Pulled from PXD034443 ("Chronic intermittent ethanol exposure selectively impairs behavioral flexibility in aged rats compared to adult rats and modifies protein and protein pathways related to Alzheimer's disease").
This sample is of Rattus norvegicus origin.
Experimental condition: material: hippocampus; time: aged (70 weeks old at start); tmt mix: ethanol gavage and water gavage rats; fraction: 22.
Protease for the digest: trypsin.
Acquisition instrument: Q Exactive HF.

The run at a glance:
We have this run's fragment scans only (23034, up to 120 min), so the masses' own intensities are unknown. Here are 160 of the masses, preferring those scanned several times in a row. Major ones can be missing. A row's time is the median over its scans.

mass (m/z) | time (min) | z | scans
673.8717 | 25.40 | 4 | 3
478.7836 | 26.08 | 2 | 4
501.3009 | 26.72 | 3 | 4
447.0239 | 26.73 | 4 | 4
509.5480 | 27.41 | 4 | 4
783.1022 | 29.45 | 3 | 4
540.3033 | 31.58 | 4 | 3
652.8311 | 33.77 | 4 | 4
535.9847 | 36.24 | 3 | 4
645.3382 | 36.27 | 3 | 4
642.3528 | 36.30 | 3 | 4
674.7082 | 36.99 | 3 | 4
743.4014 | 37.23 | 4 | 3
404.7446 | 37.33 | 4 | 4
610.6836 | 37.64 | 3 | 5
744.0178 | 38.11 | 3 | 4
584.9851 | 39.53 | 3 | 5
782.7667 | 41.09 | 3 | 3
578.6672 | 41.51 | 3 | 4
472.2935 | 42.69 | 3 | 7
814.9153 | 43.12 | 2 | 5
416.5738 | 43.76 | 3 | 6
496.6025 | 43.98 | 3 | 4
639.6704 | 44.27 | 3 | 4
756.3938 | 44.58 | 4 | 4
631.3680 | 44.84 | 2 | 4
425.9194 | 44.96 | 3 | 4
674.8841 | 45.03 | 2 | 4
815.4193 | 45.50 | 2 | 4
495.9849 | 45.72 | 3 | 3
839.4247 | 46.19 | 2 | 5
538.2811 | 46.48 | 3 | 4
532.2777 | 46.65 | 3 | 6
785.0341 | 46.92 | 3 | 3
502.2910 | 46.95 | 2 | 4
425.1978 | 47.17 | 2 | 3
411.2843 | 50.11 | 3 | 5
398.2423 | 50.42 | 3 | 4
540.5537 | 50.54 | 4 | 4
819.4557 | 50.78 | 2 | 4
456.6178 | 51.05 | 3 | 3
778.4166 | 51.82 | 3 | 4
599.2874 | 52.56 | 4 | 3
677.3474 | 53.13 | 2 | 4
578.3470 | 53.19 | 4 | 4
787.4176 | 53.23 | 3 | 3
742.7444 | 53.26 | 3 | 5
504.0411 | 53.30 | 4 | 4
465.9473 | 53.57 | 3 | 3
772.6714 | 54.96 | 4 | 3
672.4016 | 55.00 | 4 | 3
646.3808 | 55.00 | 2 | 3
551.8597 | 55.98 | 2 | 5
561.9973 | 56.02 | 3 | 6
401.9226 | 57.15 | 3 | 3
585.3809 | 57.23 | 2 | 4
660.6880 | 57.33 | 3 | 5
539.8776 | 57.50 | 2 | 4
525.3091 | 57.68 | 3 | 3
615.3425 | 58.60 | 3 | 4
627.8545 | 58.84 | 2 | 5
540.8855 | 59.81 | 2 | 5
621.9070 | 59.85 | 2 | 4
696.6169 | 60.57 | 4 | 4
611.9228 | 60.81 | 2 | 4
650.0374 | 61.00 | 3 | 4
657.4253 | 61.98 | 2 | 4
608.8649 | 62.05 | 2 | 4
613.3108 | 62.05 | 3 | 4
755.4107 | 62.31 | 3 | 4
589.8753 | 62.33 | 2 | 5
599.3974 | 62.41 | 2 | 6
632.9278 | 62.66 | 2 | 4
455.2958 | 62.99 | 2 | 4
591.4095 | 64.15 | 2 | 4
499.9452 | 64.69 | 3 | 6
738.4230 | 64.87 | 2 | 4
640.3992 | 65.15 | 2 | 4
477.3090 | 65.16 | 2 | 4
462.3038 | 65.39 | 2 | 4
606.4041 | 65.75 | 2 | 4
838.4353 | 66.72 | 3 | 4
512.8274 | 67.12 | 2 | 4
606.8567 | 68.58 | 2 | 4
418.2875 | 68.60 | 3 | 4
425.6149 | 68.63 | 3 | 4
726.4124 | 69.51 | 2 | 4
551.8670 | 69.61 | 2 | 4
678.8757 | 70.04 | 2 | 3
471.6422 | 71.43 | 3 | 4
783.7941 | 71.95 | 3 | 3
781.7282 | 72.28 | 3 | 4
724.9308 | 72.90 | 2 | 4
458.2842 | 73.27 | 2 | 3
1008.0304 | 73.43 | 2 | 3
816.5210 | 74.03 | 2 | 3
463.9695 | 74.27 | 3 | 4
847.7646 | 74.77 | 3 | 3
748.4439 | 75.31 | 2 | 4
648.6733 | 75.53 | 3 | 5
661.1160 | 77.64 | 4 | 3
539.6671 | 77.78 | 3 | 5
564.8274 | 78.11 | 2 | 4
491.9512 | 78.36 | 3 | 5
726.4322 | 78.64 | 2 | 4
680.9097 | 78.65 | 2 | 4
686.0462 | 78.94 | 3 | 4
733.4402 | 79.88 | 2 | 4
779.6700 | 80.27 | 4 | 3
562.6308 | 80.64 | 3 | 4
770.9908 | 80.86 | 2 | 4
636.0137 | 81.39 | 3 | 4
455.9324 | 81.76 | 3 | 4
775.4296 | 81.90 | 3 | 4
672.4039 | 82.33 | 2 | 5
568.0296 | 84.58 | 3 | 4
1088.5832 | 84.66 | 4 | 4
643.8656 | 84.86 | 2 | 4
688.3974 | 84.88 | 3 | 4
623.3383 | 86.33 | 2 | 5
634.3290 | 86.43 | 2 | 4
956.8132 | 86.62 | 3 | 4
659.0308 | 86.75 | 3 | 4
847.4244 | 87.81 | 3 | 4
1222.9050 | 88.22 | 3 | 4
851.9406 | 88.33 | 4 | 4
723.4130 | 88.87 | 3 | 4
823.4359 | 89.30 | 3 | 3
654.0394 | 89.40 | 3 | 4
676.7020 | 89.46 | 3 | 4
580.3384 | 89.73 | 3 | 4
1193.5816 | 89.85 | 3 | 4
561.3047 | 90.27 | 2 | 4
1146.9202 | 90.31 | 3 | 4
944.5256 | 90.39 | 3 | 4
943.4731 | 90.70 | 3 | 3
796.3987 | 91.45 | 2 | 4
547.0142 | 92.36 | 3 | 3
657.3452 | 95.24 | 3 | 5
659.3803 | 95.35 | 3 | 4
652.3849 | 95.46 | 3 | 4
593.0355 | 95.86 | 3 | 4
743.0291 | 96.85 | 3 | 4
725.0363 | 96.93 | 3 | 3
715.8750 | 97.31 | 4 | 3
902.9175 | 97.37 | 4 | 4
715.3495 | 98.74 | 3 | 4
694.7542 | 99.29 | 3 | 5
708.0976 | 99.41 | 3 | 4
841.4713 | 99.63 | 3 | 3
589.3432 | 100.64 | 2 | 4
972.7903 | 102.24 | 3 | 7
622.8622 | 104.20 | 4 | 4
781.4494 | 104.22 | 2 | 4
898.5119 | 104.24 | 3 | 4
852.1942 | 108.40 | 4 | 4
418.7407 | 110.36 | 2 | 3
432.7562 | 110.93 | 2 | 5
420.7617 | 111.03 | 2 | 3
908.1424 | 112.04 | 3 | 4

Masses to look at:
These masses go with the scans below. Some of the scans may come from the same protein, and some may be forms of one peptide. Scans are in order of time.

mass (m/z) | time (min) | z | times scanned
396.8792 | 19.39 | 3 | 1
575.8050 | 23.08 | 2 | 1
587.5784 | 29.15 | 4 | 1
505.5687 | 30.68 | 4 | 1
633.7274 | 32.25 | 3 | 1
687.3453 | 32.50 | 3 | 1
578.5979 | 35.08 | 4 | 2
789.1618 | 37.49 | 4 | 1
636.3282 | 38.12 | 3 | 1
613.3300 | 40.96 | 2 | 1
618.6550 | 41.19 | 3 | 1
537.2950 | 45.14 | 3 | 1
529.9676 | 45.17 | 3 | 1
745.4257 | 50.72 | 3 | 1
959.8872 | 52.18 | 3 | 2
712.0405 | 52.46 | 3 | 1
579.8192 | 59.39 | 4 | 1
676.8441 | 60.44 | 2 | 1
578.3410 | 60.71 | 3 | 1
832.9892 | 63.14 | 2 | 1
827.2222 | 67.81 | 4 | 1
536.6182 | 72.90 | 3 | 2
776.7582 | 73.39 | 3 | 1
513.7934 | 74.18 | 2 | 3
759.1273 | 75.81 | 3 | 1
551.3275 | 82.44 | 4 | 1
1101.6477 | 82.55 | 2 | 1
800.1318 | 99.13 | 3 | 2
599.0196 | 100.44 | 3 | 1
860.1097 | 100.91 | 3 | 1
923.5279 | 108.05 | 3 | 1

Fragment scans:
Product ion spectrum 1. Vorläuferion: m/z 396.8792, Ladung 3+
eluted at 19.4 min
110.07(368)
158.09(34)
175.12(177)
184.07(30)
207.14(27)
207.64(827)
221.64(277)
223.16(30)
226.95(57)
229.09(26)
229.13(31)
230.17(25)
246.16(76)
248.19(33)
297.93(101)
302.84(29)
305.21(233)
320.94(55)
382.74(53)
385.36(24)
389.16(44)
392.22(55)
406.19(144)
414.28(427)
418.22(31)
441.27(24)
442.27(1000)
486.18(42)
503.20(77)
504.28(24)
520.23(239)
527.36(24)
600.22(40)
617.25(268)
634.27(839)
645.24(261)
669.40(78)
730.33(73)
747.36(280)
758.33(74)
Likeliest peptide: [TMTpro]-HINNC[Carbamidomethyl]AR
Confidence in the match: 99%
From: Protein IMPACT (Impact, Q5GFD9)
What each peak is: H immonium 110.07, y1-NH3+ 158.09, y1+ 175.12, b1++ 221.64, internal NN 229.09, y2-NH3+ 229.13, y2+ 246.16, whole tag 305.21, y3-NH3+ 389.16, b4++ 392.22, y3+ 406.19, a1+ 414.28, b1+ 442.27, y4-NH3+ 503.20, y4+ 520.23, a2+ 527.36, y5-NH3+ 617.25, y5+ 634.27, b3+ 669.40, y6-NH3+ 730.33, y6+ 747.36

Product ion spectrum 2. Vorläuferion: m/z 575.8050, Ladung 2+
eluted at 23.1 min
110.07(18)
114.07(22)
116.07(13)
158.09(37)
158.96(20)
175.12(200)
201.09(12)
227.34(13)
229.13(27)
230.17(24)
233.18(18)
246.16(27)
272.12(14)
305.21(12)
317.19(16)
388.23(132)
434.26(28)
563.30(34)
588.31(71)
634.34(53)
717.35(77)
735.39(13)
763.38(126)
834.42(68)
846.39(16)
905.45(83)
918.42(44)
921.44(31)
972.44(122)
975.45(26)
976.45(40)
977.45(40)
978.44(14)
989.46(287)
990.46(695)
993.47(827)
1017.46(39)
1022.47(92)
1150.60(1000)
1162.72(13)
Likeliest peptide: [TMTpro]-EEAEAAAR
Confidence in the match: 99%
From: Neurofilament heavy polypeptide (Nefh, P16884)
What each peak is: y1-NH3+ 158.09, y1+ 175.12, y2-NH3+ 229.13, y2+ 246.16, internal AEA 272.12, whole tag 305.21, y3+ 317.19, y4+ 388.23, b1+ 434.26, b2+ 563.30, y6+ 588.31, b3+ 634.34, y7+ 717.35, a4+ 735.39, b4+ 763.38, b5+ 834.42, b6+ 905.45, prec+ 1150.60

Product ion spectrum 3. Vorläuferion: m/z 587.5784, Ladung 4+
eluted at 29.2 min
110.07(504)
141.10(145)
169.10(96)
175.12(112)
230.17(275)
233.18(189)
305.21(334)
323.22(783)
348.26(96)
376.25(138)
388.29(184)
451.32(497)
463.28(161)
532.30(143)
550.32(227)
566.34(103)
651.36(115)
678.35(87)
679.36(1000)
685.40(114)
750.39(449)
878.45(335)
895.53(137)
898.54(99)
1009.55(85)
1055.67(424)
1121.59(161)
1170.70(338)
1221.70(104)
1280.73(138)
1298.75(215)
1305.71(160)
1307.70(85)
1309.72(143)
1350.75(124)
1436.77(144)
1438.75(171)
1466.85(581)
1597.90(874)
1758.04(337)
Likeliest peptide: [TMTpro]-ASSEAQPAQDGK[TMTpro]DK[TMTpro] at M+3
Confidence in the match: 98%
From: Calcium/calmodulin-dependent protein kinase type IV (Camk4, P13234)
What each peak is: internal PA-CO 141.10, internal PA 169.10, whole tag 305.21, a1+ 348.26, b1+ 376.25, y1+ 451.32, b2+ 463.28, y9+++ 532.30, b3+ 550.32, y2+ 566.34, a4+ 651.36, b4+ 679.36, y7++ 685.40, b5+ 750.39, b6+ 878.45, y4+ 1055.67, y5+ 1170.70, y6+ 1298.75, y8+ 1466.85

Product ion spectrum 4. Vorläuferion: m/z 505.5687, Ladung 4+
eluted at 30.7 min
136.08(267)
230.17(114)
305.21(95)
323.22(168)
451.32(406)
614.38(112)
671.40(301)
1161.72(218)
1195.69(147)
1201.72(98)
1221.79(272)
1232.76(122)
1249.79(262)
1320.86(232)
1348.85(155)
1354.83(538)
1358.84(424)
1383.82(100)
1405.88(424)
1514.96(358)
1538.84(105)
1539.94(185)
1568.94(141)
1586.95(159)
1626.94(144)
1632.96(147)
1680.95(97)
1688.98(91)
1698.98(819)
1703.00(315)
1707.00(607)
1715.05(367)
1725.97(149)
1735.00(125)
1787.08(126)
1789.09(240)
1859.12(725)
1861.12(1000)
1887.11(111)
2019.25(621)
Likeliest peptide: [TMTpro]-K[TMTpro]RPTSAVGYK[TMTpro]
Confidence in the match: 90%
From: Kinesin-like protein KIF3C (Kif3c, O55165)
What each peak is: Y immonium 136.08, whole tag 305.21, y1+ 451.32, y2+ 614.38, y3+ 671.40, b5-NH3+ 1161.72, a6+ 1221.79, b6-NH3+ 1232.76, b6+ 1249.79, a7+ 1320.86, b7+ 1348.85, b8+ 1405.88, b9+ 1568.94, prec+ 2019.25

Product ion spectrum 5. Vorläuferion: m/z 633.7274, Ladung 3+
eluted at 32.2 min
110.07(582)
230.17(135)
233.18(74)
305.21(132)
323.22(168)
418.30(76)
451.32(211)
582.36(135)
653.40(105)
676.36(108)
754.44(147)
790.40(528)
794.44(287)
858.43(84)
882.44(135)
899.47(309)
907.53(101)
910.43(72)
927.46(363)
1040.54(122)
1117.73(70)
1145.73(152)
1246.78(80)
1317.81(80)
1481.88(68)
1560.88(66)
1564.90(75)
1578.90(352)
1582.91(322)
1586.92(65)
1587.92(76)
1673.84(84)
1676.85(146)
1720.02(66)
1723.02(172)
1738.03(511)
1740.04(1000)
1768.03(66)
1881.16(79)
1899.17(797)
Likeliest peptide: [TMTpro]-IK[TMTpro]GTHTAMK[TMTpro]
Confidence in the match: 99%
From: Electron transfer flavoprotein-ubiquinone oxidoreductase, mitochondrial (Etfdh, Q6UPE1)
What each peak is: H immonium 110.07, whole tag 305.21, b1+ 418.30, y1+ 451.32, y2+ 582.36, y3+ 653.40, y4+ 754.44, a5+ 1117.73, b5+ 1145.73, b6+ 1246.78, b7+ 1317.81, y8+ 1481.88, prec+ 1899.17
Likely interfering peptide: [TMTpro]-QENNHLMEM[Oxidation]K[TMTpro] (3+, m/z 633.33): b3+ 676.36, b4+ 790.40, y4+ 858.43, b5+ 927.46, b6+ 1040.54

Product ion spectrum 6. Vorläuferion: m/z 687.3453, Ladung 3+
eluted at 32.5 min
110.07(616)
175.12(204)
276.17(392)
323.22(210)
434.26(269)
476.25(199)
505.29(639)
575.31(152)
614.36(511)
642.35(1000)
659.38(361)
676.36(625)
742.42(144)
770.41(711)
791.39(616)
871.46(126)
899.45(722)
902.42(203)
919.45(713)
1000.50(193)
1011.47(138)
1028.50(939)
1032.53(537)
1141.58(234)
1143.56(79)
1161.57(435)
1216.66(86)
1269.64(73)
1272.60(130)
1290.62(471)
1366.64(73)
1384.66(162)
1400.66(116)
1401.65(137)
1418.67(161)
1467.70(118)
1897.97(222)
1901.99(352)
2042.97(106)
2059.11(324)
Likeliest peptide: [TMTpro]-EAHQEELQDTVAETR
Confidence in the match: 99%
From: Family with sequence similarity 184, member B (Fam184b, A0ABK0LNU1)
What each peak is: H immonium 110.07, y1+ 175.12, y2+ 276.17, b1+ 434.26, y4+ 476.25, b2+ 505.29, y5+ 575.31, a3+ 614.36, b3+ 642.35, y6+ 676.36, a4+ 742.42, b4+ 770.41, y7+ 791.39, a5+ 871.46, b5+ 899.45, y8-NH3+ 902.42, y8+ 919.45, a6+ 1000.50, b6-NH3+ 1011.47, b6+ 1028.50, y9+ 1032.53, b7+ 1141.58, y10-H2O+ 1143.56, y10+ 1161.57, b8+ 1269.64, y11-H2O+ 1272.60, y11+ 1290.62, b9-H2O+ 1366.64, b9+ 1384.66, y12-H2O+ 1400.66, y12-NH3+ 1401.65, y12+ 1418.67, b10-H2O+ 1467.70

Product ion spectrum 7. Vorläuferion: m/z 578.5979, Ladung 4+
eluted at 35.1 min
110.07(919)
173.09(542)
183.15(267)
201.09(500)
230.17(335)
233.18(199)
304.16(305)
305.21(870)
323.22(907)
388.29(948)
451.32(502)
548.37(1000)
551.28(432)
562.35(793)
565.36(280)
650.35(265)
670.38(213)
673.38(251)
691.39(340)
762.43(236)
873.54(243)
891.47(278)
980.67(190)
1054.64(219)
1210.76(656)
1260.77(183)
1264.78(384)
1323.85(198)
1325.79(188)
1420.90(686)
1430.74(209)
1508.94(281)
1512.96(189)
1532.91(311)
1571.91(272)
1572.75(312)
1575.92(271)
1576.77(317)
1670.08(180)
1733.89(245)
Likeliest peptide: AEEK[TMTpro]EPLTEK[TMTpro]PK[TMTpro]
Confidence in the match: 99%
From: Neurofilament heavy polypeptide (Nefh, P16884)
What each peak is: a2+ 173.09, b2+ 201.09, whole tag 305.21, y1+ 451.32, y2+ 548.37, internal EEK[TMTpro]-H2O 673.38, internal EEK[TMTpro] 691.39, b4+ 762.43, internal PLTEK[TMTpro] 873.54, b5+ 891.47, y3+ 980.67, y5+ 1210.76, y6+ 1323.85, y7+ 1420.90, y8-NH3+ 1532.91

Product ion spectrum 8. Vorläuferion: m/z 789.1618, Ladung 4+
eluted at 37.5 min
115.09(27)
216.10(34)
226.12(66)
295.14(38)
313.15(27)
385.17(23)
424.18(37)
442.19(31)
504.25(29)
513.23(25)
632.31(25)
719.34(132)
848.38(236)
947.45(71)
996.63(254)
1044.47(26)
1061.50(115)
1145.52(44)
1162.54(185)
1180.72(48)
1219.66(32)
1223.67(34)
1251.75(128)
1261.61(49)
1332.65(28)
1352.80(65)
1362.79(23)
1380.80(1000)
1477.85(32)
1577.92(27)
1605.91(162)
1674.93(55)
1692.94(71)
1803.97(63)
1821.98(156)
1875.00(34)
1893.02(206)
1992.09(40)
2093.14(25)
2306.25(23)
Likeliest peptide: [TMTpro]-TGTK[TMTpro]PSAEPQSEAVTNVESQNTNR
Confidence in the match: 99%
From: Leucine-rich repeat and fibronectin type-III domain-containing protein 5 (Lrfn5, D4A1J9)
What each peak is: internal QS 216.10, internal PQ 226.12, internal PQS-H2O 295.14, internal PQS 313.15, internal PSAE 385.17, internal EPQS 442.19, y4+ 504.25, internal PQSEA 513.23, y5+ 632.31, y6+ 719.34, y7+ 848.38, y8+ 947.45, b4+ 996.63, y9-NH3+ 1044.47, y9+ 1061.50, y10-NH3+ 1145.52, y10+ 1162.54, b6+ 1180.72, b7+ 1251.75, y11+ 1261.61, y12+ 1332.65, a8+ 1352.80, b8-H2O+ 1362.79, b8+ 1380.80, b9+ 1477.85, a10+ 1577.92, b10+ 1605.91, b11-H2O+ 1674.93, b11+ 1692.94, b12-H2O+ 1803.97, b12+ 1821.98, b13-H2O+ 1875.00, b13+ 1893.02, b14+ 1992.09, b15+ 2093.14, b17+ 2306.25

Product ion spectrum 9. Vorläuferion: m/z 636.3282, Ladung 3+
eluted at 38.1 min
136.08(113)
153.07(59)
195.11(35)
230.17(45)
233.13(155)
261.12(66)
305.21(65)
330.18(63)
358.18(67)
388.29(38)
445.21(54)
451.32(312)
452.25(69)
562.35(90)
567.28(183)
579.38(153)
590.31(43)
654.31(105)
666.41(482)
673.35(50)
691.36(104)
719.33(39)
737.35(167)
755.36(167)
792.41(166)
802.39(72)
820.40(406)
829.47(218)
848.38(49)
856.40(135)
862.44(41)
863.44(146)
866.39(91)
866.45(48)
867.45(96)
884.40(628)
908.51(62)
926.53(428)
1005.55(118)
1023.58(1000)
Likeliest peptide: [TMTpro]-M[Oxidation]DSTEPPYSQK[TMTpro]
Confidence in the match: 99%
From: Elongation factor 1-alpha 1 (Eef1a1, P62630)
What each peak is: Y immonium 136.08, internal PP 195.11, internal PY-CO 233.13, internal PY 261.12, whole tag 305.21, internal PPY 358.18, internal PPYS 445.21, y1+ 451.32, b1+ 452.25, y2-NH3+ 562.35, b2+ 567.28, y2+ 579.38, b3-CH4SO+ 590.31, b3+ 654.31, y3+ 666.41, b4-CH4SO+ 691.36, b4-H2O+ 737.35, b4+ 755.36, b5-CH4SO+ 820.40, y4+ 829.47, a5+ 856.40, b5-H2O+ 866.39, b5+ 884.40, y5-H2O+ 908.51, y5+ 926.53, y6+ 1023.58

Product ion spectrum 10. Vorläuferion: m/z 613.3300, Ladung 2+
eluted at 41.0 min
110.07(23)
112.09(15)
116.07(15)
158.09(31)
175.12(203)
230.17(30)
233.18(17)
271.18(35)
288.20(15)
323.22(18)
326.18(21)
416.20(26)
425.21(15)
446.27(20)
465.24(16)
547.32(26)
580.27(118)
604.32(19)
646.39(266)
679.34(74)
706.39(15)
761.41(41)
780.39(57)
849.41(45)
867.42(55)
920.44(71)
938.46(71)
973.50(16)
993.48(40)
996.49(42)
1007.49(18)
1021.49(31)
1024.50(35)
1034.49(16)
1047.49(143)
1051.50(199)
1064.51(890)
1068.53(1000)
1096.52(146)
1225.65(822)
Likeliest peptide: [TMTpro]-C[Carbamidomethyl]DVTSALR
Confidence in the match: 99%
From: Neurofilament heavy polypeptide (Nefh, P16884)
What each peak is: R-NH3 immonium 112.09, y1-NH3+ 158.09, y1+ 175.12, y2-NH3+ 271.18, y2+ 288.20, y4+ 446.27, b1+ 465.24, y5+ 547.32, b2+ 580.27, prec-H2O++ 604.32, y6+ 646.39, b3+ 679.34, y7+ 761.41, b4+ 780.39, b5-H2O+ 849.41, b5+ 867.42, b6-H2O+ 920.44, b6+ 938.46, prec+ 1225.65

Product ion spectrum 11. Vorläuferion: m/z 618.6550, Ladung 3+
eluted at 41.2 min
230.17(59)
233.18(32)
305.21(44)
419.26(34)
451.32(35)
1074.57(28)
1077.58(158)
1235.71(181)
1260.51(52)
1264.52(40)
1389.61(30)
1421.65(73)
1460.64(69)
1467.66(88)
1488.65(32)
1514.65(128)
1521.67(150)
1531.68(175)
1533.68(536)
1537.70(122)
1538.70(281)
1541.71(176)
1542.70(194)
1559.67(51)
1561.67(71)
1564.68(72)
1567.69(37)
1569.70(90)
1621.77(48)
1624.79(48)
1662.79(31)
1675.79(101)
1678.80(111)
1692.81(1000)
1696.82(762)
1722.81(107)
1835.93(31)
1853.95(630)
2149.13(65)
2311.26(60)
Likeliest peptide: no confident match

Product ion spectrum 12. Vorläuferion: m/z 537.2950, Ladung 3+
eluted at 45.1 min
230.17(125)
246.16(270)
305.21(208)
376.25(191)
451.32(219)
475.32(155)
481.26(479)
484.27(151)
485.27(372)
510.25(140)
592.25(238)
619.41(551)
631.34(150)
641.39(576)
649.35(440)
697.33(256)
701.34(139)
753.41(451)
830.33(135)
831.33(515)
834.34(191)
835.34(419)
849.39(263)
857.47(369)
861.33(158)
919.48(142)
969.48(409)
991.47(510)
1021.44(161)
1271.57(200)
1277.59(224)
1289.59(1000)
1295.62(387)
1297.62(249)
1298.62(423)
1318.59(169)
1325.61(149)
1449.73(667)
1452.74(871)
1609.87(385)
Likeliest peptide: [TMTpro]-AVYDTDPAK[TMTpro] + a sodium ion in place of a proton (+21.982 Da) (site open)
Confidence in the match: 90%
From: Glycolipid transfer protein (GLTP, B0BNM9)
What each peak is: whole tag 305.21, b1+ 376.25, y1+ 451.32, b2+ 475.32, y3+ 619.41, b4+ 753.41, y5+ 857.47, b6+ 991.47, prec+ 1609.87

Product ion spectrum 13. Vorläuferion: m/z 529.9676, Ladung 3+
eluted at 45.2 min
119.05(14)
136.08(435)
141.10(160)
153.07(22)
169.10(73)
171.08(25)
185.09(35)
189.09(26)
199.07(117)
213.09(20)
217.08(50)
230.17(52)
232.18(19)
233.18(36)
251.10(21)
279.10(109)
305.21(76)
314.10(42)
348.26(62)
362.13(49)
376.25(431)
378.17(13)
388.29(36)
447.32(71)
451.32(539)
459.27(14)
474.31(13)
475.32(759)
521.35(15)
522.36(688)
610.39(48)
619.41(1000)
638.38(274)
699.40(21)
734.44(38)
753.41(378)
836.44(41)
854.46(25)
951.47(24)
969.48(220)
Against scan 12, this peptide measures about 21.98 Da lighter. Shared peaks include that scan's b1+, b2+, b4+, y1+ and y3+. Moved by the same mass: scan 12's b6+ to 969.48.
Likeliest peptide: [TMTpro]-AVYDTDPAK[TMTpro]
Confidence in the match: 99%
From: Glycolipid transfer protein (GLTP, B0BNM9)
What each peak is: Y immonium 136.08, internal PA-CO 141.10, internal PA 169.10, internal DP-CO 185.09, internal DT-CO 189.09, internal DT-H2O 199.07, internal DP 213.09, internal DT 217.08, internal YD-CO 251.10, internal YD 279.10, whole tag 305.21, a1+ 348.26, b1+ 376.25, internal VYD 378.17, a2+ 447.32, y1+ 451.32, b2+ 475.32, y2+ 522.36, a3+ 610.39, y3+ 619.41, b3+ 638.38, y4+ 734.44, b4+ 753.41, b5-H2O+ 836.44, b5+ 854.46, b6-H2O+ 951.47, b6+ 969.48

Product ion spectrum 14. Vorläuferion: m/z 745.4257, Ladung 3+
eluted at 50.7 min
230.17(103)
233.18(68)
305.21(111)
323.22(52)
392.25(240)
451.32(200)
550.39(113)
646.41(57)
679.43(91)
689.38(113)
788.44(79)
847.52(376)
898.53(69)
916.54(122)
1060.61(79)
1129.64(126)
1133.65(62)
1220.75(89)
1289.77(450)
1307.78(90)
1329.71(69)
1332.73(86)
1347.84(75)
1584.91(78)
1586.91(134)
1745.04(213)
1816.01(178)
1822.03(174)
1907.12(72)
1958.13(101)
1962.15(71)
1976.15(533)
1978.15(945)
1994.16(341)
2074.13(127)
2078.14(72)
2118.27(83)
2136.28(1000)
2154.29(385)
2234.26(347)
Likeliest peptide: [TMTpro]-SPAEVK[TMTpro]S[Phospho]PAEVK[TMTpro]
Confidence in the match: 80%
Not ruled out: [TMTpro]-SPVEAK[TMTpro]S[Phospho]PAEVK[TMTpro] [15%]
From: Neurofilament heavy polypeptide (Nefh, P16884), if the peptide is right
What each peak is, assuming the first: whole tag 305.21, b1+ 392.25, y1+ 451.32, y2+ 550.39, y3+ 679.43, b4+ 689.38, b5+ 788.44, y5+ 847.52, y6-H3PO4+ 916.54, b6+ 1220.75, b7-H3PO4+ 1289.77, b10-H3PO4+ 1586.91, y11-H3PO4+ 1745.04, prec+ 2234.26

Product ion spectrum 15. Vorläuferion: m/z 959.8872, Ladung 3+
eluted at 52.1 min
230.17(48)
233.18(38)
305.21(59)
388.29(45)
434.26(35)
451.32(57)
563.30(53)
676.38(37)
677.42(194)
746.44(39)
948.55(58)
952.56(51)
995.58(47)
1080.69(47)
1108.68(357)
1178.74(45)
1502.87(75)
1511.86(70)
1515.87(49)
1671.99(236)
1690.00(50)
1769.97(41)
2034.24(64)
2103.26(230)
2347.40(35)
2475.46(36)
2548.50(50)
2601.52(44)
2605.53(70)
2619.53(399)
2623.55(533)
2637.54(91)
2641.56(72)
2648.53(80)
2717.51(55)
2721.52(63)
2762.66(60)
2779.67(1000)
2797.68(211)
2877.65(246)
Likeliest peptide: [TMTpro]-EEIK[TMTpro]PPAEVK[TMTpro]S[Phospho]PEK[TMTpro]
Confidence in the match: 99%
From: Neurofilament heavy polypeptide (Nefh, P16884)
What each peak is: whole tag 305.21, b1+ 434.26, y1+ 451.32, b2+ 563.30, b3+ 676.38, y3+ 677.42, y4-H3PO4+ 746.44, a4+ 1080.69, b4+ 1108.68, y5-H3PO4+ 1178.74, b8+ 1502.87, y10-H3PO4+ 1671.99, y10+ 1769.97, b10+ 2034.24, b11-H3PO4+ 2103.26, prec+ 2877.65

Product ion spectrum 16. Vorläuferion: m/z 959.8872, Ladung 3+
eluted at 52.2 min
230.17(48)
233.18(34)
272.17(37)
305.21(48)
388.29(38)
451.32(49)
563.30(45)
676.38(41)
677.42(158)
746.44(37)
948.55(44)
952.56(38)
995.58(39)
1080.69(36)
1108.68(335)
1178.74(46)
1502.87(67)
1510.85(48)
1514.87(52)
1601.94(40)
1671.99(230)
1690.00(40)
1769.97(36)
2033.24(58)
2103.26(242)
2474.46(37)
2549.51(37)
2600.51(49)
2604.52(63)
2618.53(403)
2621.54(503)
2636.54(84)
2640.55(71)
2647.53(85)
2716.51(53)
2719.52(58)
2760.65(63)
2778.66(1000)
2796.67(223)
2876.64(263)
Same precursor as scan 15 and at about the same time. Recurring here: that scan's b2+, b3+, b4+, b8+, y1+, y3+ and y10+.
Likeliest peptide: [TMTpro]-EEIK[TMTpro]PPAEVK[TMTpro]S[Phospho]PEK[TMTpro]
Confidence in the match: 99%
From: Neurofilament heavy polypeptide (Nefh, P16884)
What each peak is: whole tag 305.21, y1+ 451.32, b2+ 563.30, b3+ 676.38, y3+ 677.42, y4-H3PO4+ 746.44, a4+ 1080.69, b4+ 1108.68, y5-H3PO4+ 1178.74, b8+ 1502.87, b9+ 1601.94, y10-H3PO4+ 1671.99, y10+ 1769.97, b11-H3PO4+ 2103.26

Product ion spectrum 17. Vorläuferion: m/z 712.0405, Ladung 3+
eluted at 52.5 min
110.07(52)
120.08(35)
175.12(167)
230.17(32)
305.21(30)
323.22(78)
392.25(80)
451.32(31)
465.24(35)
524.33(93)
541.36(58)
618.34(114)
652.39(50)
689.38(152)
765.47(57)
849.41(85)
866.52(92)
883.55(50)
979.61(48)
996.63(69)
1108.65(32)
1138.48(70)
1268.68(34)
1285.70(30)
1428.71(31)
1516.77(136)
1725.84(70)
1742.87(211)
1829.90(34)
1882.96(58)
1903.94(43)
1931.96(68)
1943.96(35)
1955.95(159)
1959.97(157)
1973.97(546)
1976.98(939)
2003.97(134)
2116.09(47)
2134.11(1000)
Likeliest peptide: [TMTpro]-SPEAC[Carbamidomethyl]C[Carbamidomethyl]ELTLQPLRR
Confidence in the match: 99%
From: Uroporphyrinogen decarboxylase (Urod, A0A9K3Y7K6)
What each peak is: y1+ 175.12, whole tag 305.21, b1+ 392.25, y4-NH3+ 524.33, y4+ 541.36, b3+ 618.34, y5-NH3+ 652.39, b4+ 689.38, y6-NH3+ 765.47, b5+ 849.41, y7-NH3+ 866.52, y7+ 883.55, y8-NH3+ 979.61, y8+ 996.63, y9-NH3+ 1108.65, b7+ 1138.48, y10-NH3+ 1268.68, y10+ 1285.70, y11-NH3+ 1428.71, y12+ 1516.77, y14-NH3+ 1725.84, y14+ 1742.87, prec+ 2134.11

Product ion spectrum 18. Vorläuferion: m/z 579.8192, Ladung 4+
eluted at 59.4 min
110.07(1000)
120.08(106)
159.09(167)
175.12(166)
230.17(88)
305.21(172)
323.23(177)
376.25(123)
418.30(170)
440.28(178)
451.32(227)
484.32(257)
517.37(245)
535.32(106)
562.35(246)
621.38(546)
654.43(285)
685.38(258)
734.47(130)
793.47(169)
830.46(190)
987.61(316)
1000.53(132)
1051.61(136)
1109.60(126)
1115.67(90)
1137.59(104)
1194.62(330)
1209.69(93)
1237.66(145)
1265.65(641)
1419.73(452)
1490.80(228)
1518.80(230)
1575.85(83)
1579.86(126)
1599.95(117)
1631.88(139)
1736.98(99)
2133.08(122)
Likeliest peptide: [TMTpro]-LVHWC[Carbamidomethyl]HGAPGVIHM[Oxidation]LLR
Confidence in the match: 99%
From: LanC like glutathione S-transferase 2 (Lancl2, A0ABK0LJ32)
What each peak is: H immonium 110.07, W immonium 159.09, y1+ 175.12, whole tag 305.21, b1+ 418.30, y4-CH4SO+ 484.32, b2+ 517.37, y5-CH4SO+ 621.38, b3+ 654.43, y5+ 685.38, y6-CH4SO+ 734.47, y9-CH4SO+ 987.61, b5+ 1000.53, y9+ 1051.61, a6+ 1109.60, y11-CH4SO+ 1115.67, b6+ 1137.59, b7+ 1194.62, a8+ 1237.66, b8+ 1265.65, b10+ 1419.73, a11+ 1490.80, b11+ 1518.80, b12+ 1631.88

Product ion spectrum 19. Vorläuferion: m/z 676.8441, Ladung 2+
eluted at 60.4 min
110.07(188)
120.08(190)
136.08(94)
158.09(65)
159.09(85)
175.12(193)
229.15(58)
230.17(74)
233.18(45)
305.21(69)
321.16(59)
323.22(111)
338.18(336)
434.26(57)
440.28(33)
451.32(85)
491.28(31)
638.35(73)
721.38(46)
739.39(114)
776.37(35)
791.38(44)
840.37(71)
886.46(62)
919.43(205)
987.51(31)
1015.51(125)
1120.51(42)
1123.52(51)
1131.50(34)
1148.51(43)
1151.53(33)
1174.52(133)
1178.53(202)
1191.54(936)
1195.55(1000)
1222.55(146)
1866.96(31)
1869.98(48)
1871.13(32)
Likeliest peptide: [TMTpro]-EGFTFEYR
Confidence in the match: 99%
From: CCR4-NOT transcription complex, subunit 3 (Cnot3, D3ZUV9)
What each peak is: F immonium 120.08, Y immonium 136.08, y1-NH3+ 158.09, y1+ 175.12, whole tag 305.21, y2-NH3+ 321.16, y2+ 338.18, b1+ 434.26, b2+ 491.28, b3+ 638.35, b4-H2O+ 721.38, b4+ 739.39, b5+ 886.46, y7+ 919.43, a6+ 987.51, b6+ 1015.51

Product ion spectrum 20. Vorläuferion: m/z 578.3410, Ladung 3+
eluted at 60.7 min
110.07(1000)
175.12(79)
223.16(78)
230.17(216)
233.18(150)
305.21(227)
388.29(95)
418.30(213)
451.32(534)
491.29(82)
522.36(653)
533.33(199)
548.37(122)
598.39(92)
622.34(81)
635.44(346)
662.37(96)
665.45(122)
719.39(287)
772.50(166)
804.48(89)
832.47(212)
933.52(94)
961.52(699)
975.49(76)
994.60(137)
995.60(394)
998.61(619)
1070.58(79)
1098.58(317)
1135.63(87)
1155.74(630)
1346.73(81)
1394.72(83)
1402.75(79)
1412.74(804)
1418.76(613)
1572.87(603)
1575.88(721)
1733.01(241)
Likeliest peptide: [TMTpro]-IN[Deamidated]EGLEHLAK[TMTpro]
Confidence in the match: 99%
From: Gamma-soluble NSF attachment protein (Napg, A6IXL2)
What each peak is: H immonium 110.07, whole tag 305.21, b1+ 418.30, y1+ 451.32, y2+ 522.36, b2+ 533.33, y3+ 635.44, b3+ 662.37, b4+ 719.39, y4+ 772.50, a5+ 804.48, b5+ 832.47, a6+ 933.52, b6+ 961.52, a7+ 1070.58, b7+ 1098.58, prec+ 1733.01

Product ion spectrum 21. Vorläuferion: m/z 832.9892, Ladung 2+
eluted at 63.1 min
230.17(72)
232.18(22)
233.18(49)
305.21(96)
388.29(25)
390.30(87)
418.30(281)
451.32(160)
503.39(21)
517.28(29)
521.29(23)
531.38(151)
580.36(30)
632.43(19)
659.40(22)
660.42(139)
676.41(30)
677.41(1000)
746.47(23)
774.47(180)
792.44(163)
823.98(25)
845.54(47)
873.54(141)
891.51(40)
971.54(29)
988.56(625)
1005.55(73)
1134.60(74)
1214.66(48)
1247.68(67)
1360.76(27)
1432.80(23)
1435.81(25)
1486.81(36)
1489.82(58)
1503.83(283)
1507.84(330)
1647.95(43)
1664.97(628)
Likeliest peptide: [TMTpro]-LIENVDPEK[TMTpro]
Confidence in the match: 99%
From: Gamma-soluble NSF attachment protein (Napg, A6IXL2)
What each peak is: whole tag 305.21, a1+ 390.30, b1+ 418.30, y1+ 451.32, a2+ 503.39, b2+ 531.38, y2+ 580.36, a3+ 632.43, y3-H2O+ 659.40, b3+ 660.42, y3+ 677.41, a4+ 746.47, b4+ 774.47, y4+ 792.44, prec-H2O++ 823.98, a5+ 845.54, b5+ 873.54, y5+ 891.51, b6-NH3+ 971.54, b6+ 988.56, y6+ 1005.55, y7+ 1134.60, b8+ 1214.66, y8+ 1247.68, prec+ 1664.97

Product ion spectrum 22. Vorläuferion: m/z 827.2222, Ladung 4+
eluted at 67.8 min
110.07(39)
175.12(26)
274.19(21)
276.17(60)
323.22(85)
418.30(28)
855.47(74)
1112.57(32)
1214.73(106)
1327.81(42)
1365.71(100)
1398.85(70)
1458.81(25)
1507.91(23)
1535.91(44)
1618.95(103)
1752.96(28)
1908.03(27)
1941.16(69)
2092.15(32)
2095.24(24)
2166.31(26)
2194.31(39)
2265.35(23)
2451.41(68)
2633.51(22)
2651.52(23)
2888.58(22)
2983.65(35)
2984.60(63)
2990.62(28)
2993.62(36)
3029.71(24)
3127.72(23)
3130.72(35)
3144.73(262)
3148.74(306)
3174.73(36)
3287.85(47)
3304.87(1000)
Likeliest peptide: no reliable match

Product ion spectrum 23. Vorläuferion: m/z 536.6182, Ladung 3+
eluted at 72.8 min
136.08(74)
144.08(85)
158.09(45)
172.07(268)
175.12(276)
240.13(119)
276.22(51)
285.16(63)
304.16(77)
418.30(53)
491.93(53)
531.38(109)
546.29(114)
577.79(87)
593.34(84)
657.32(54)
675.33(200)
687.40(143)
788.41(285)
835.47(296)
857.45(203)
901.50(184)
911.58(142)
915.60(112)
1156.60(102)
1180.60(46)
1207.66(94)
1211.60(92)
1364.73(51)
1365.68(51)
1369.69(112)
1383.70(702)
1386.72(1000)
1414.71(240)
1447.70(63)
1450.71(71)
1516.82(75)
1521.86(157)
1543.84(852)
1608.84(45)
Likeliest peptide: [TMTpro]-M[Oxidation]ALDIEIAAYR plus a sodium ion in place of a proton (+21.982 Da), site not determined
Confidence in the match: 40%
Not ruled out: anything else [60%]
From: Neurofilament heavy polypeptide (Nefh, P16884) (or a close relative), if the peptide is right
What each peak is: Y immonium 136.08, y1-NH3+ 158.09, y1+ 175.12, y5+ 593.34, y7+ 835.47, y10+ 1156.60

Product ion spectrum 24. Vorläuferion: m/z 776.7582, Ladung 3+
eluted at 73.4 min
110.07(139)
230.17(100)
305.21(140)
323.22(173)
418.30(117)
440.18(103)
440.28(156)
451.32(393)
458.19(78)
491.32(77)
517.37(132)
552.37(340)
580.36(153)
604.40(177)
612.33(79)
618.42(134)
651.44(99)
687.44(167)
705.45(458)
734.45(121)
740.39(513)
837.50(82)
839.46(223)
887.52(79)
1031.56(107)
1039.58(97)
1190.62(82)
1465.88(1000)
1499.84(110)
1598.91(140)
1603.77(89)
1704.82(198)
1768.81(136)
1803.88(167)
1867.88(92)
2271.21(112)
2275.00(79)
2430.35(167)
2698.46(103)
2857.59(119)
Likeliest peptide: [TMTpro]-SVLEPGSSEVSLVC[Carbamidomethyl]EK[TMTpro]
Confidence in the match: 99%
From: Ro60, Y RNA binding protein (Ro60, A0ABK0LK12)
What each peak is: whole tag 305.21, y1+ 451.32, internal PGSSE 458.19, b2+ 491.32, y2+ 580.36, b3+ 604.40, y3+ 740.39, y4+ 839.46, b6+ 887.52, y6+ 1039.58, b9+ 1190.62

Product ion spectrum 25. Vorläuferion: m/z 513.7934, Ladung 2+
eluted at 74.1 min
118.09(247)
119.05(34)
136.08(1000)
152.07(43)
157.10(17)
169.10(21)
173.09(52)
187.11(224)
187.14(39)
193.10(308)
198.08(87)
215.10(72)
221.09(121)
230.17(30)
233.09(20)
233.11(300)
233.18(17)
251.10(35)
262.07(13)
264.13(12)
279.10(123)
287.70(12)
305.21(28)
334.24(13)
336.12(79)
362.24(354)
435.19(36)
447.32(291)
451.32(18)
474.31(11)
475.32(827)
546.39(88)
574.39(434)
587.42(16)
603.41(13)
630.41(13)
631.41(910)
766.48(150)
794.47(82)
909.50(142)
Likeliest peptide: [TMTpro]-GIVGYDV
Confidence in the match: 99%
From: ATP synthase F(0) complex subunit g, mitochondrial (Atp5mg, Q6PDU7)
What each peak is: y1+ 118.09, Y immonium 136.08, internal VG 157.10, internal GY-CO 193.10, y2-H2O+ 215.10, internal GY 221.09, y2+ 233.11, internal YD-CO 251.10, internal YD 279.10, whole tag 305.21, a1+ 334.24, internal GYD 336.12, b1+ 362.24, y4-H2O+ 435.19, a2+ 447.32, b2+ 475.32, a3+ 546.39, b3+ 574.39, a4+ 603.41, b4+ 631.41, a5+ 766.48, b5+ 794.47, b6+ 909.50

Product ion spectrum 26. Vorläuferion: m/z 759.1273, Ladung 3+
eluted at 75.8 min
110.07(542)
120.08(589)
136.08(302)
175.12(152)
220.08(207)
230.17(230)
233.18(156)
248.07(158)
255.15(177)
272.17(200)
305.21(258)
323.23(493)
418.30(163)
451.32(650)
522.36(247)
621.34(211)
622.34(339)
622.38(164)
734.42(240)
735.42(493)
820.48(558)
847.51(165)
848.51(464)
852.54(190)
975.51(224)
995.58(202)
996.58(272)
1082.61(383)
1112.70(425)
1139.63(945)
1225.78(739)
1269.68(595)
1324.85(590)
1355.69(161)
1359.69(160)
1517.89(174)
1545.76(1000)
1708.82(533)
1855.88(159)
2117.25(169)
Likeliest peptide: [TMTpro]-K[TMTpro]DIFLVMPTGGGK[TMTpro]
Confidence in the match: 99%
From: ATP-dependent DNA helicase Q1 (Recql, Q6AYJ1)
What each peak is: F immonium 120.08, whole tag 305.21, y1+ 451.32, y4+ 622.38, y6+ 820.48, b2+ 852.54, b4+ 1112.70, b5+ 1225.78, b6+ 1324.85

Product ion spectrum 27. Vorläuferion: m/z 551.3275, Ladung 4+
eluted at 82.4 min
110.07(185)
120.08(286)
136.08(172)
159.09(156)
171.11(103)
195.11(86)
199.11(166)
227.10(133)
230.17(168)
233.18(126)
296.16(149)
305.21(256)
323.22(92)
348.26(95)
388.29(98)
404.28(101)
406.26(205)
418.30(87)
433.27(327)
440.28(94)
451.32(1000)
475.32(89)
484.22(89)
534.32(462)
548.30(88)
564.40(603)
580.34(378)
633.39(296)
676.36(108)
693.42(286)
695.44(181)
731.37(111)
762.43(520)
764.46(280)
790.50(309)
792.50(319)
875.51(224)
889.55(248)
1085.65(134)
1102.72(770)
Likeliest peptide: [TMTpro]-TQVELLEPPTPELK[TMTpro]
Confidence in the match: 99%
From: Glycogen [starch] synthase, muscle (Gys1, A2RRU1)
What each peak is: internal PPT 296.16, whole tag 305.21, b1+ 406.26, y1+ 451.32, b2+ 534.32, y2+ 564.40, b3+ 633.39, b4+ 762.43, y4+ 790.50, b5+ 875.51, y7+ 1085.65
Likely interfering peptide: [TMTpro]-QFLAPPMLK[TMTpro] (3+, m/z 551.67): b2+ 580.34, b3+ 693.42, y3+ 695.44, b4+ 764.46, y4+ 792.50, y5+ 889.55

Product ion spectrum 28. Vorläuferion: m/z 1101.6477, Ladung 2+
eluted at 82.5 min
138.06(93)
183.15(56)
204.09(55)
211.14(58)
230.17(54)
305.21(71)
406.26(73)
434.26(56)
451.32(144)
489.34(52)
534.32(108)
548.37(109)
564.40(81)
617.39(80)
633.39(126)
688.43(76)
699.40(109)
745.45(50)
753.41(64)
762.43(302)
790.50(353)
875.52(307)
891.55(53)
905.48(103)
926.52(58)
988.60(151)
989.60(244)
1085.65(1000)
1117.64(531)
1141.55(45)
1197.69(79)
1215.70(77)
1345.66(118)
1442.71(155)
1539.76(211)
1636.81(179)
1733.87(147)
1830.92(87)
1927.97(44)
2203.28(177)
Same neutral mass as scan 27, in a different charge state and at about the same time. Shared peaks include scan 27's b2+, b3+, b4+, b5+, y1+, y2+, y4+ and y7+.
Likeliest peptide: [TMTpro]-TQVELLEPPTPELK[TMTpro]
Confidence in the match: 99%
From: Glycogen [starch] synthase, muscle (Gys1, A2RRU1)
What each peak is: whole tag 305.21, b1+ 406.26, y1+ 451.32, b2+ 534.32, y2+ 564.40, b3+ 633.39, b4+ 762.43, y4+ 790.50, b5+ 875.52, y5+ 891.55, b6+ 988.60, y7+ 1085.65, b7+ 1117.64

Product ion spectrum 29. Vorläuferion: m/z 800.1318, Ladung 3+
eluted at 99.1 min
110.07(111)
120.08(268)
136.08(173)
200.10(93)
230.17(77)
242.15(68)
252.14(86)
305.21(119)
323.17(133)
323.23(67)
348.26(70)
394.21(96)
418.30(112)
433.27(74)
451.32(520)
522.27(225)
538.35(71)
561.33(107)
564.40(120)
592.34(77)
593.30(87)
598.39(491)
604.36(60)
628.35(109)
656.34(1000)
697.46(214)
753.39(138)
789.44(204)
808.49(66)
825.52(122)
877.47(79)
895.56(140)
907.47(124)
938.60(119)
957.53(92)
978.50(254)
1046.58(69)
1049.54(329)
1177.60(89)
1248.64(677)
Likeliest peptide: [TMTpro]-M[Oxidation]GFPPGAAQALVLQVFK[TMTpro]
Confidence in the match: 99%
From: NudC domain containing 3 (Nudcd3, A0A8I6A4I4)
What each peak is: F immonium 120.08, internal AQ 200.10, internal LQ 242.15, internal PPG 252.14, whole tag 305.21, internal PPGA 323.17, internal PPGAA 394.21, y1+ 451.32, internal PPGAAQ 522.27, b3-CH4SO+ 592.34, y2+ 598.39, a3+ 628.35, b3+ 656.34, y3+ 697.46, b4+ 753.39, y4-NH3+ 808.49, y4+ 825.52, b6+ 907.47, y5+ 938.60, b7+ 978.50, b8+ 1049.54, b9+ 1177.60, b10+ 1248.64

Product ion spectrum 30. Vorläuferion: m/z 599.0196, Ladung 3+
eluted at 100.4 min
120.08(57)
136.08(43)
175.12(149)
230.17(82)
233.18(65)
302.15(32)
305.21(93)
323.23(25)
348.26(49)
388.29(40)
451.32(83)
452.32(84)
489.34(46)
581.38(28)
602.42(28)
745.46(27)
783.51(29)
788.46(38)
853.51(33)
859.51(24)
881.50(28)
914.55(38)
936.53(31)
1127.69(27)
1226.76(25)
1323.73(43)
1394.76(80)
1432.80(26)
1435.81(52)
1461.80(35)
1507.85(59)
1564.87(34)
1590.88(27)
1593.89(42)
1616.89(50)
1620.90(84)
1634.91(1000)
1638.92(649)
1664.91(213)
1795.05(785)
Likeliest peptide: [TMTpro]-ALLQEMPLTALLR with a sodium ion in place of a proton (+21.982 Da) (unlocalised)
Confidence in the match: 40%
Not ruled out: anything else [60%]
From: Ro60, Y RNA binding protein (Ro60, A0ABK0LK12), if the peptide is right
What each peak is: y1+ 175.12, whole tag 305.21, a1+ 348.26, b2+ 489.34, b3+ 602.42, y7+ 783.51, a5+ 853.51, b5+ 881.50, y8+ 914.55, b9+ 1323.73, b10+ 1394.76, b11+ 1507.85, prec+ 1795.05

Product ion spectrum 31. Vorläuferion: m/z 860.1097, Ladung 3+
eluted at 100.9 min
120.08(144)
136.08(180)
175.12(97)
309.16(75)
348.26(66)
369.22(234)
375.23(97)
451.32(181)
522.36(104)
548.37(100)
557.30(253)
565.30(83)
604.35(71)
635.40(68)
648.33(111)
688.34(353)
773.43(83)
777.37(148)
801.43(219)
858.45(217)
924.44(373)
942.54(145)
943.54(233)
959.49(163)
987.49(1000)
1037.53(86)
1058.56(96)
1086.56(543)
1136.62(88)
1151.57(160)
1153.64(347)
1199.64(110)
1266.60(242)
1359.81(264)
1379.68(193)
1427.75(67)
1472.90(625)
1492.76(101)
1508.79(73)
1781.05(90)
Likeliest peptide: [TMTpro]-HDMIGEVILDNLFEASDLSR
Confidence in the match: 99%
From: Synaptotagmin-6 (Syt6, Q62746)
What each peak is: F immonium 120.08, y1+ 175.12, y3+ 375.23, b2+ 557.30, y6+ 648.33, b3+ 688.34, a4+ 773.43, y7+ 777.37, b4+ 801.43, b5+ 858.45, y8+ 924.44, a6+ 959.49, b6+ 987.49, y9+ 1037.53, a7+ 1058.56, b7+ 1086.56, y10+ 1151.57, b8+ 1199.64, y11+ 1266.60, y12+ 1379.68, b10+ 1427.75, y13+ 1492.76

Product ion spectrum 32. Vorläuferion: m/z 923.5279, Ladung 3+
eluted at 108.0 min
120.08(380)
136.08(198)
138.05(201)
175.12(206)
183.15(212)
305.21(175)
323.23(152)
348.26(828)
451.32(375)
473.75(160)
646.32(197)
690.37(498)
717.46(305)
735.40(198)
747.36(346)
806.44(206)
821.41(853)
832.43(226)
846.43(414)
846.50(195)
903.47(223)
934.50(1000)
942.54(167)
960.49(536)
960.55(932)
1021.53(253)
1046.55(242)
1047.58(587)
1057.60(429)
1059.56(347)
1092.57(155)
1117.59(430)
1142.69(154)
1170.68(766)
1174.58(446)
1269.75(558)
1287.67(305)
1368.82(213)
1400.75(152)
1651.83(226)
Likeliest peptide: [TMTpro]-WLIEGGPLVVLLDVGASAWALER
Confidence in the match: 99%
From: Glycogen [starch] synthase, muscle (Gys1, A2RRU1)
What each peak is: y1+ 175.12, whole tag 305.21, b3+ 717.46, y7+ 832.43, b4+ 846.50, y8+ 903.47, b6-H2O+ 942.54, y9+ 960.49, b6+ 960.55, b7+ 1057.60, y10+ 1059.56, a8+ 1142.69, b8+ 1170.68, y11+ 1174.58, b9+ 1269.75, y12+ 1287.67, b10+ 1368.82, y13+ 1400.75

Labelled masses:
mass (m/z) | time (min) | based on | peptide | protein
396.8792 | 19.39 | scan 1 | [TMTpro]-HINNC[Carbamidomethyl]AR | Impact
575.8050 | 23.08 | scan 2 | [TMTpro]-EEAEAAAR | Nefh
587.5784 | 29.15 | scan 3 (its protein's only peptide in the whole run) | [TMTpro]-ASSEAQPAQDGK[TMTpro]DK[TMTpro] at M+3 | Camk4 (rests on one peptide)
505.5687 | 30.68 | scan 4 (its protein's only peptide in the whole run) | [TMTpro]-K[TMTpro]RPTSAVGYK[TMTpro] | Kif3c (rests on one peptide)
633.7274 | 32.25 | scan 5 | [TMTpro]-IK[TMTpro]GTHTAMK[TMTpro] | Etfdh
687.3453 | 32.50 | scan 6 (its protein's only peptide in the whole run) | [TMTpro]-EAHQEELQDTVAETR | Fam184b (rests on one peptide)
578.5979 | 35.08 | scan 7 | AEEK[TMTpro]EPLTEK[TMTpro]PK[TMTpro] | Nefh
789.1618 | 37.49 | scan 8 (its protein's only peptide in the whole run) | [TMTpro]-TGTK[TMTpro]PSAEPQSEAVTNVESQNTNR | Lrfn5 (rests on one peptide)
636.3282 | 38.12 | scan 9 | [TMTpro]-M[Oxidation]DSTEPPYSQK[TMTpro] | Eef1a1
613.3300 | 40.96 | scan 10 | [TMTpro]-C[Carbamidomethyl]DVTSALR | Nefh
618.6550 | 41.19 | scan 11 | not assigned | -
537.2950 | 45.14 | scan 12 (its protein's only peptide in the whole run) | [TMTpro]-AVYDTDPAK[TMTpro] + a sodium ion in place of a proton (+21.982 Da) (site open) | GLTP (rests on one peptide)
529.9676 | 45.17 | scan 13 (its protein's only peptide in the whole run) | [TMTpro]-AVYDTDPAK[TMTpro] | GLTP (rests on one peptide)
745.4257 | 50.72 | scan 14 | [TMTpro]-SPAEVK[TMTpro]S[Phospho]PAEVK[TMTpro] (uncertain) | Nefh, if the peptide is right
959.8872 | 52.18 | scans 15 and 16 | [TMTpro]-EEIK[TMTpro]PPAEVK[TMTpro]S[Phospho]PEK[TMTpro] | Nefh
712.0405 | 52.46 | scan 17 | [TMTpro]-SPEAC[Carbamidomethyl]C[Carbamidomethyl]ELTLQPLRR | Urod
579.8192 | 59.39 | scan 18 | [TMTpro]-LVHWC[Carbamidomethyl]HGAPGVIHM[Oxidation]LLR | Lancl2
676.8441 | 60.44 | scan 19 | [TMTpro]-EGFTFEYR | Cnot3
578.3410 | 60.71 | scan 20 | [TMTpro]-IN[Deamidated]EGLEHLAK[TMTpro] | Napg
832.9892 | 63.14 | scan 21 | [TMTpro]-LIENVDPEK[TMTpro] | Napg
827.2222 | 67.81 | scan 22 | not assigned | -
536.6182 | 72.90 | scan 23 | [TMTpro]-M[Oxidation]ALDIEIAAYR, carrying a sodium ion in place of a proton (+21.982 Da) at an undetermined site (only a guess) | Nefh (or a close relative), if the peptide is right
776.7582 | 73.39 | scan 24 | [TMTpro]-SVLEPGSSEVSLVC[Carbamidomethyl]EK[TMTpro] | Ro60
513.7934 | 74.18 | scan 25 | [TMTpro]-GIVGYDV | Atp5mg
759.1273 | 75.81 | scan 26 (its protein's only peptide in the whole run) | [TMTpro]-K[TMTpro]DIFLVMPTGGGK[TMTpro] | Recql (rests on one peptide)
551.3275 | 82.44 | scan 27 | [TMTpro]-TQVELLEPPTPELK[TMTpro] | Gys1
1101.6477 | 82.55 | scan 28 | [TMTpro]-TQVELLEPPTPELK[TMTpro] | Gys1
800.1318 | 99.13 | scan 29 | [TMTpro]-M[Oxidation]GFPPGAAQALVLQVFK[TMTpro] | Nudcd3
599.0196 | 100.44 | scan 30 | [TMTpro]-ALLQEMPLTALLR plus a sodium ion in place of a proton (+21.982 Da), site not determined (only a guess) | Ro60, if the peptide is right
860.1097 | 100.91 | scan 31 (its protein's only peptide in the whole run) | [TMTpro]-HDMIGEVILDNLFEASDLSR | Syt6 (rests on one peptide)
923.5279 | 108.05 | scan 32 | [TMTpro]-WLIEGGPLVVLLDVGASAWALER | Gys1

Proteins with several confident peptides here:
- Scans 2, 7, 10, 15 and 16: 4 peptides of Neurofilament heavy polypeptide (Nefh, P16884). These scans cover residues 189-196, 261-268, 792-805 and 924-935 of its 1072 residues. Scans 14 and 23 may belong here too.
- Scans 20 and 21: 2 peptides of Gamma-soluble NSF attachment protein (Napg, A6IXL2). These scans cover residues 6-15 and 124-132 of its 312 residues.
- Scans 27, 28 and 32: 2 peptides of Glycogen [starch] synthase, muscle (Gys1, A2RRU1). These scans cover residues 75-88 and 106-128 of its 738 residues.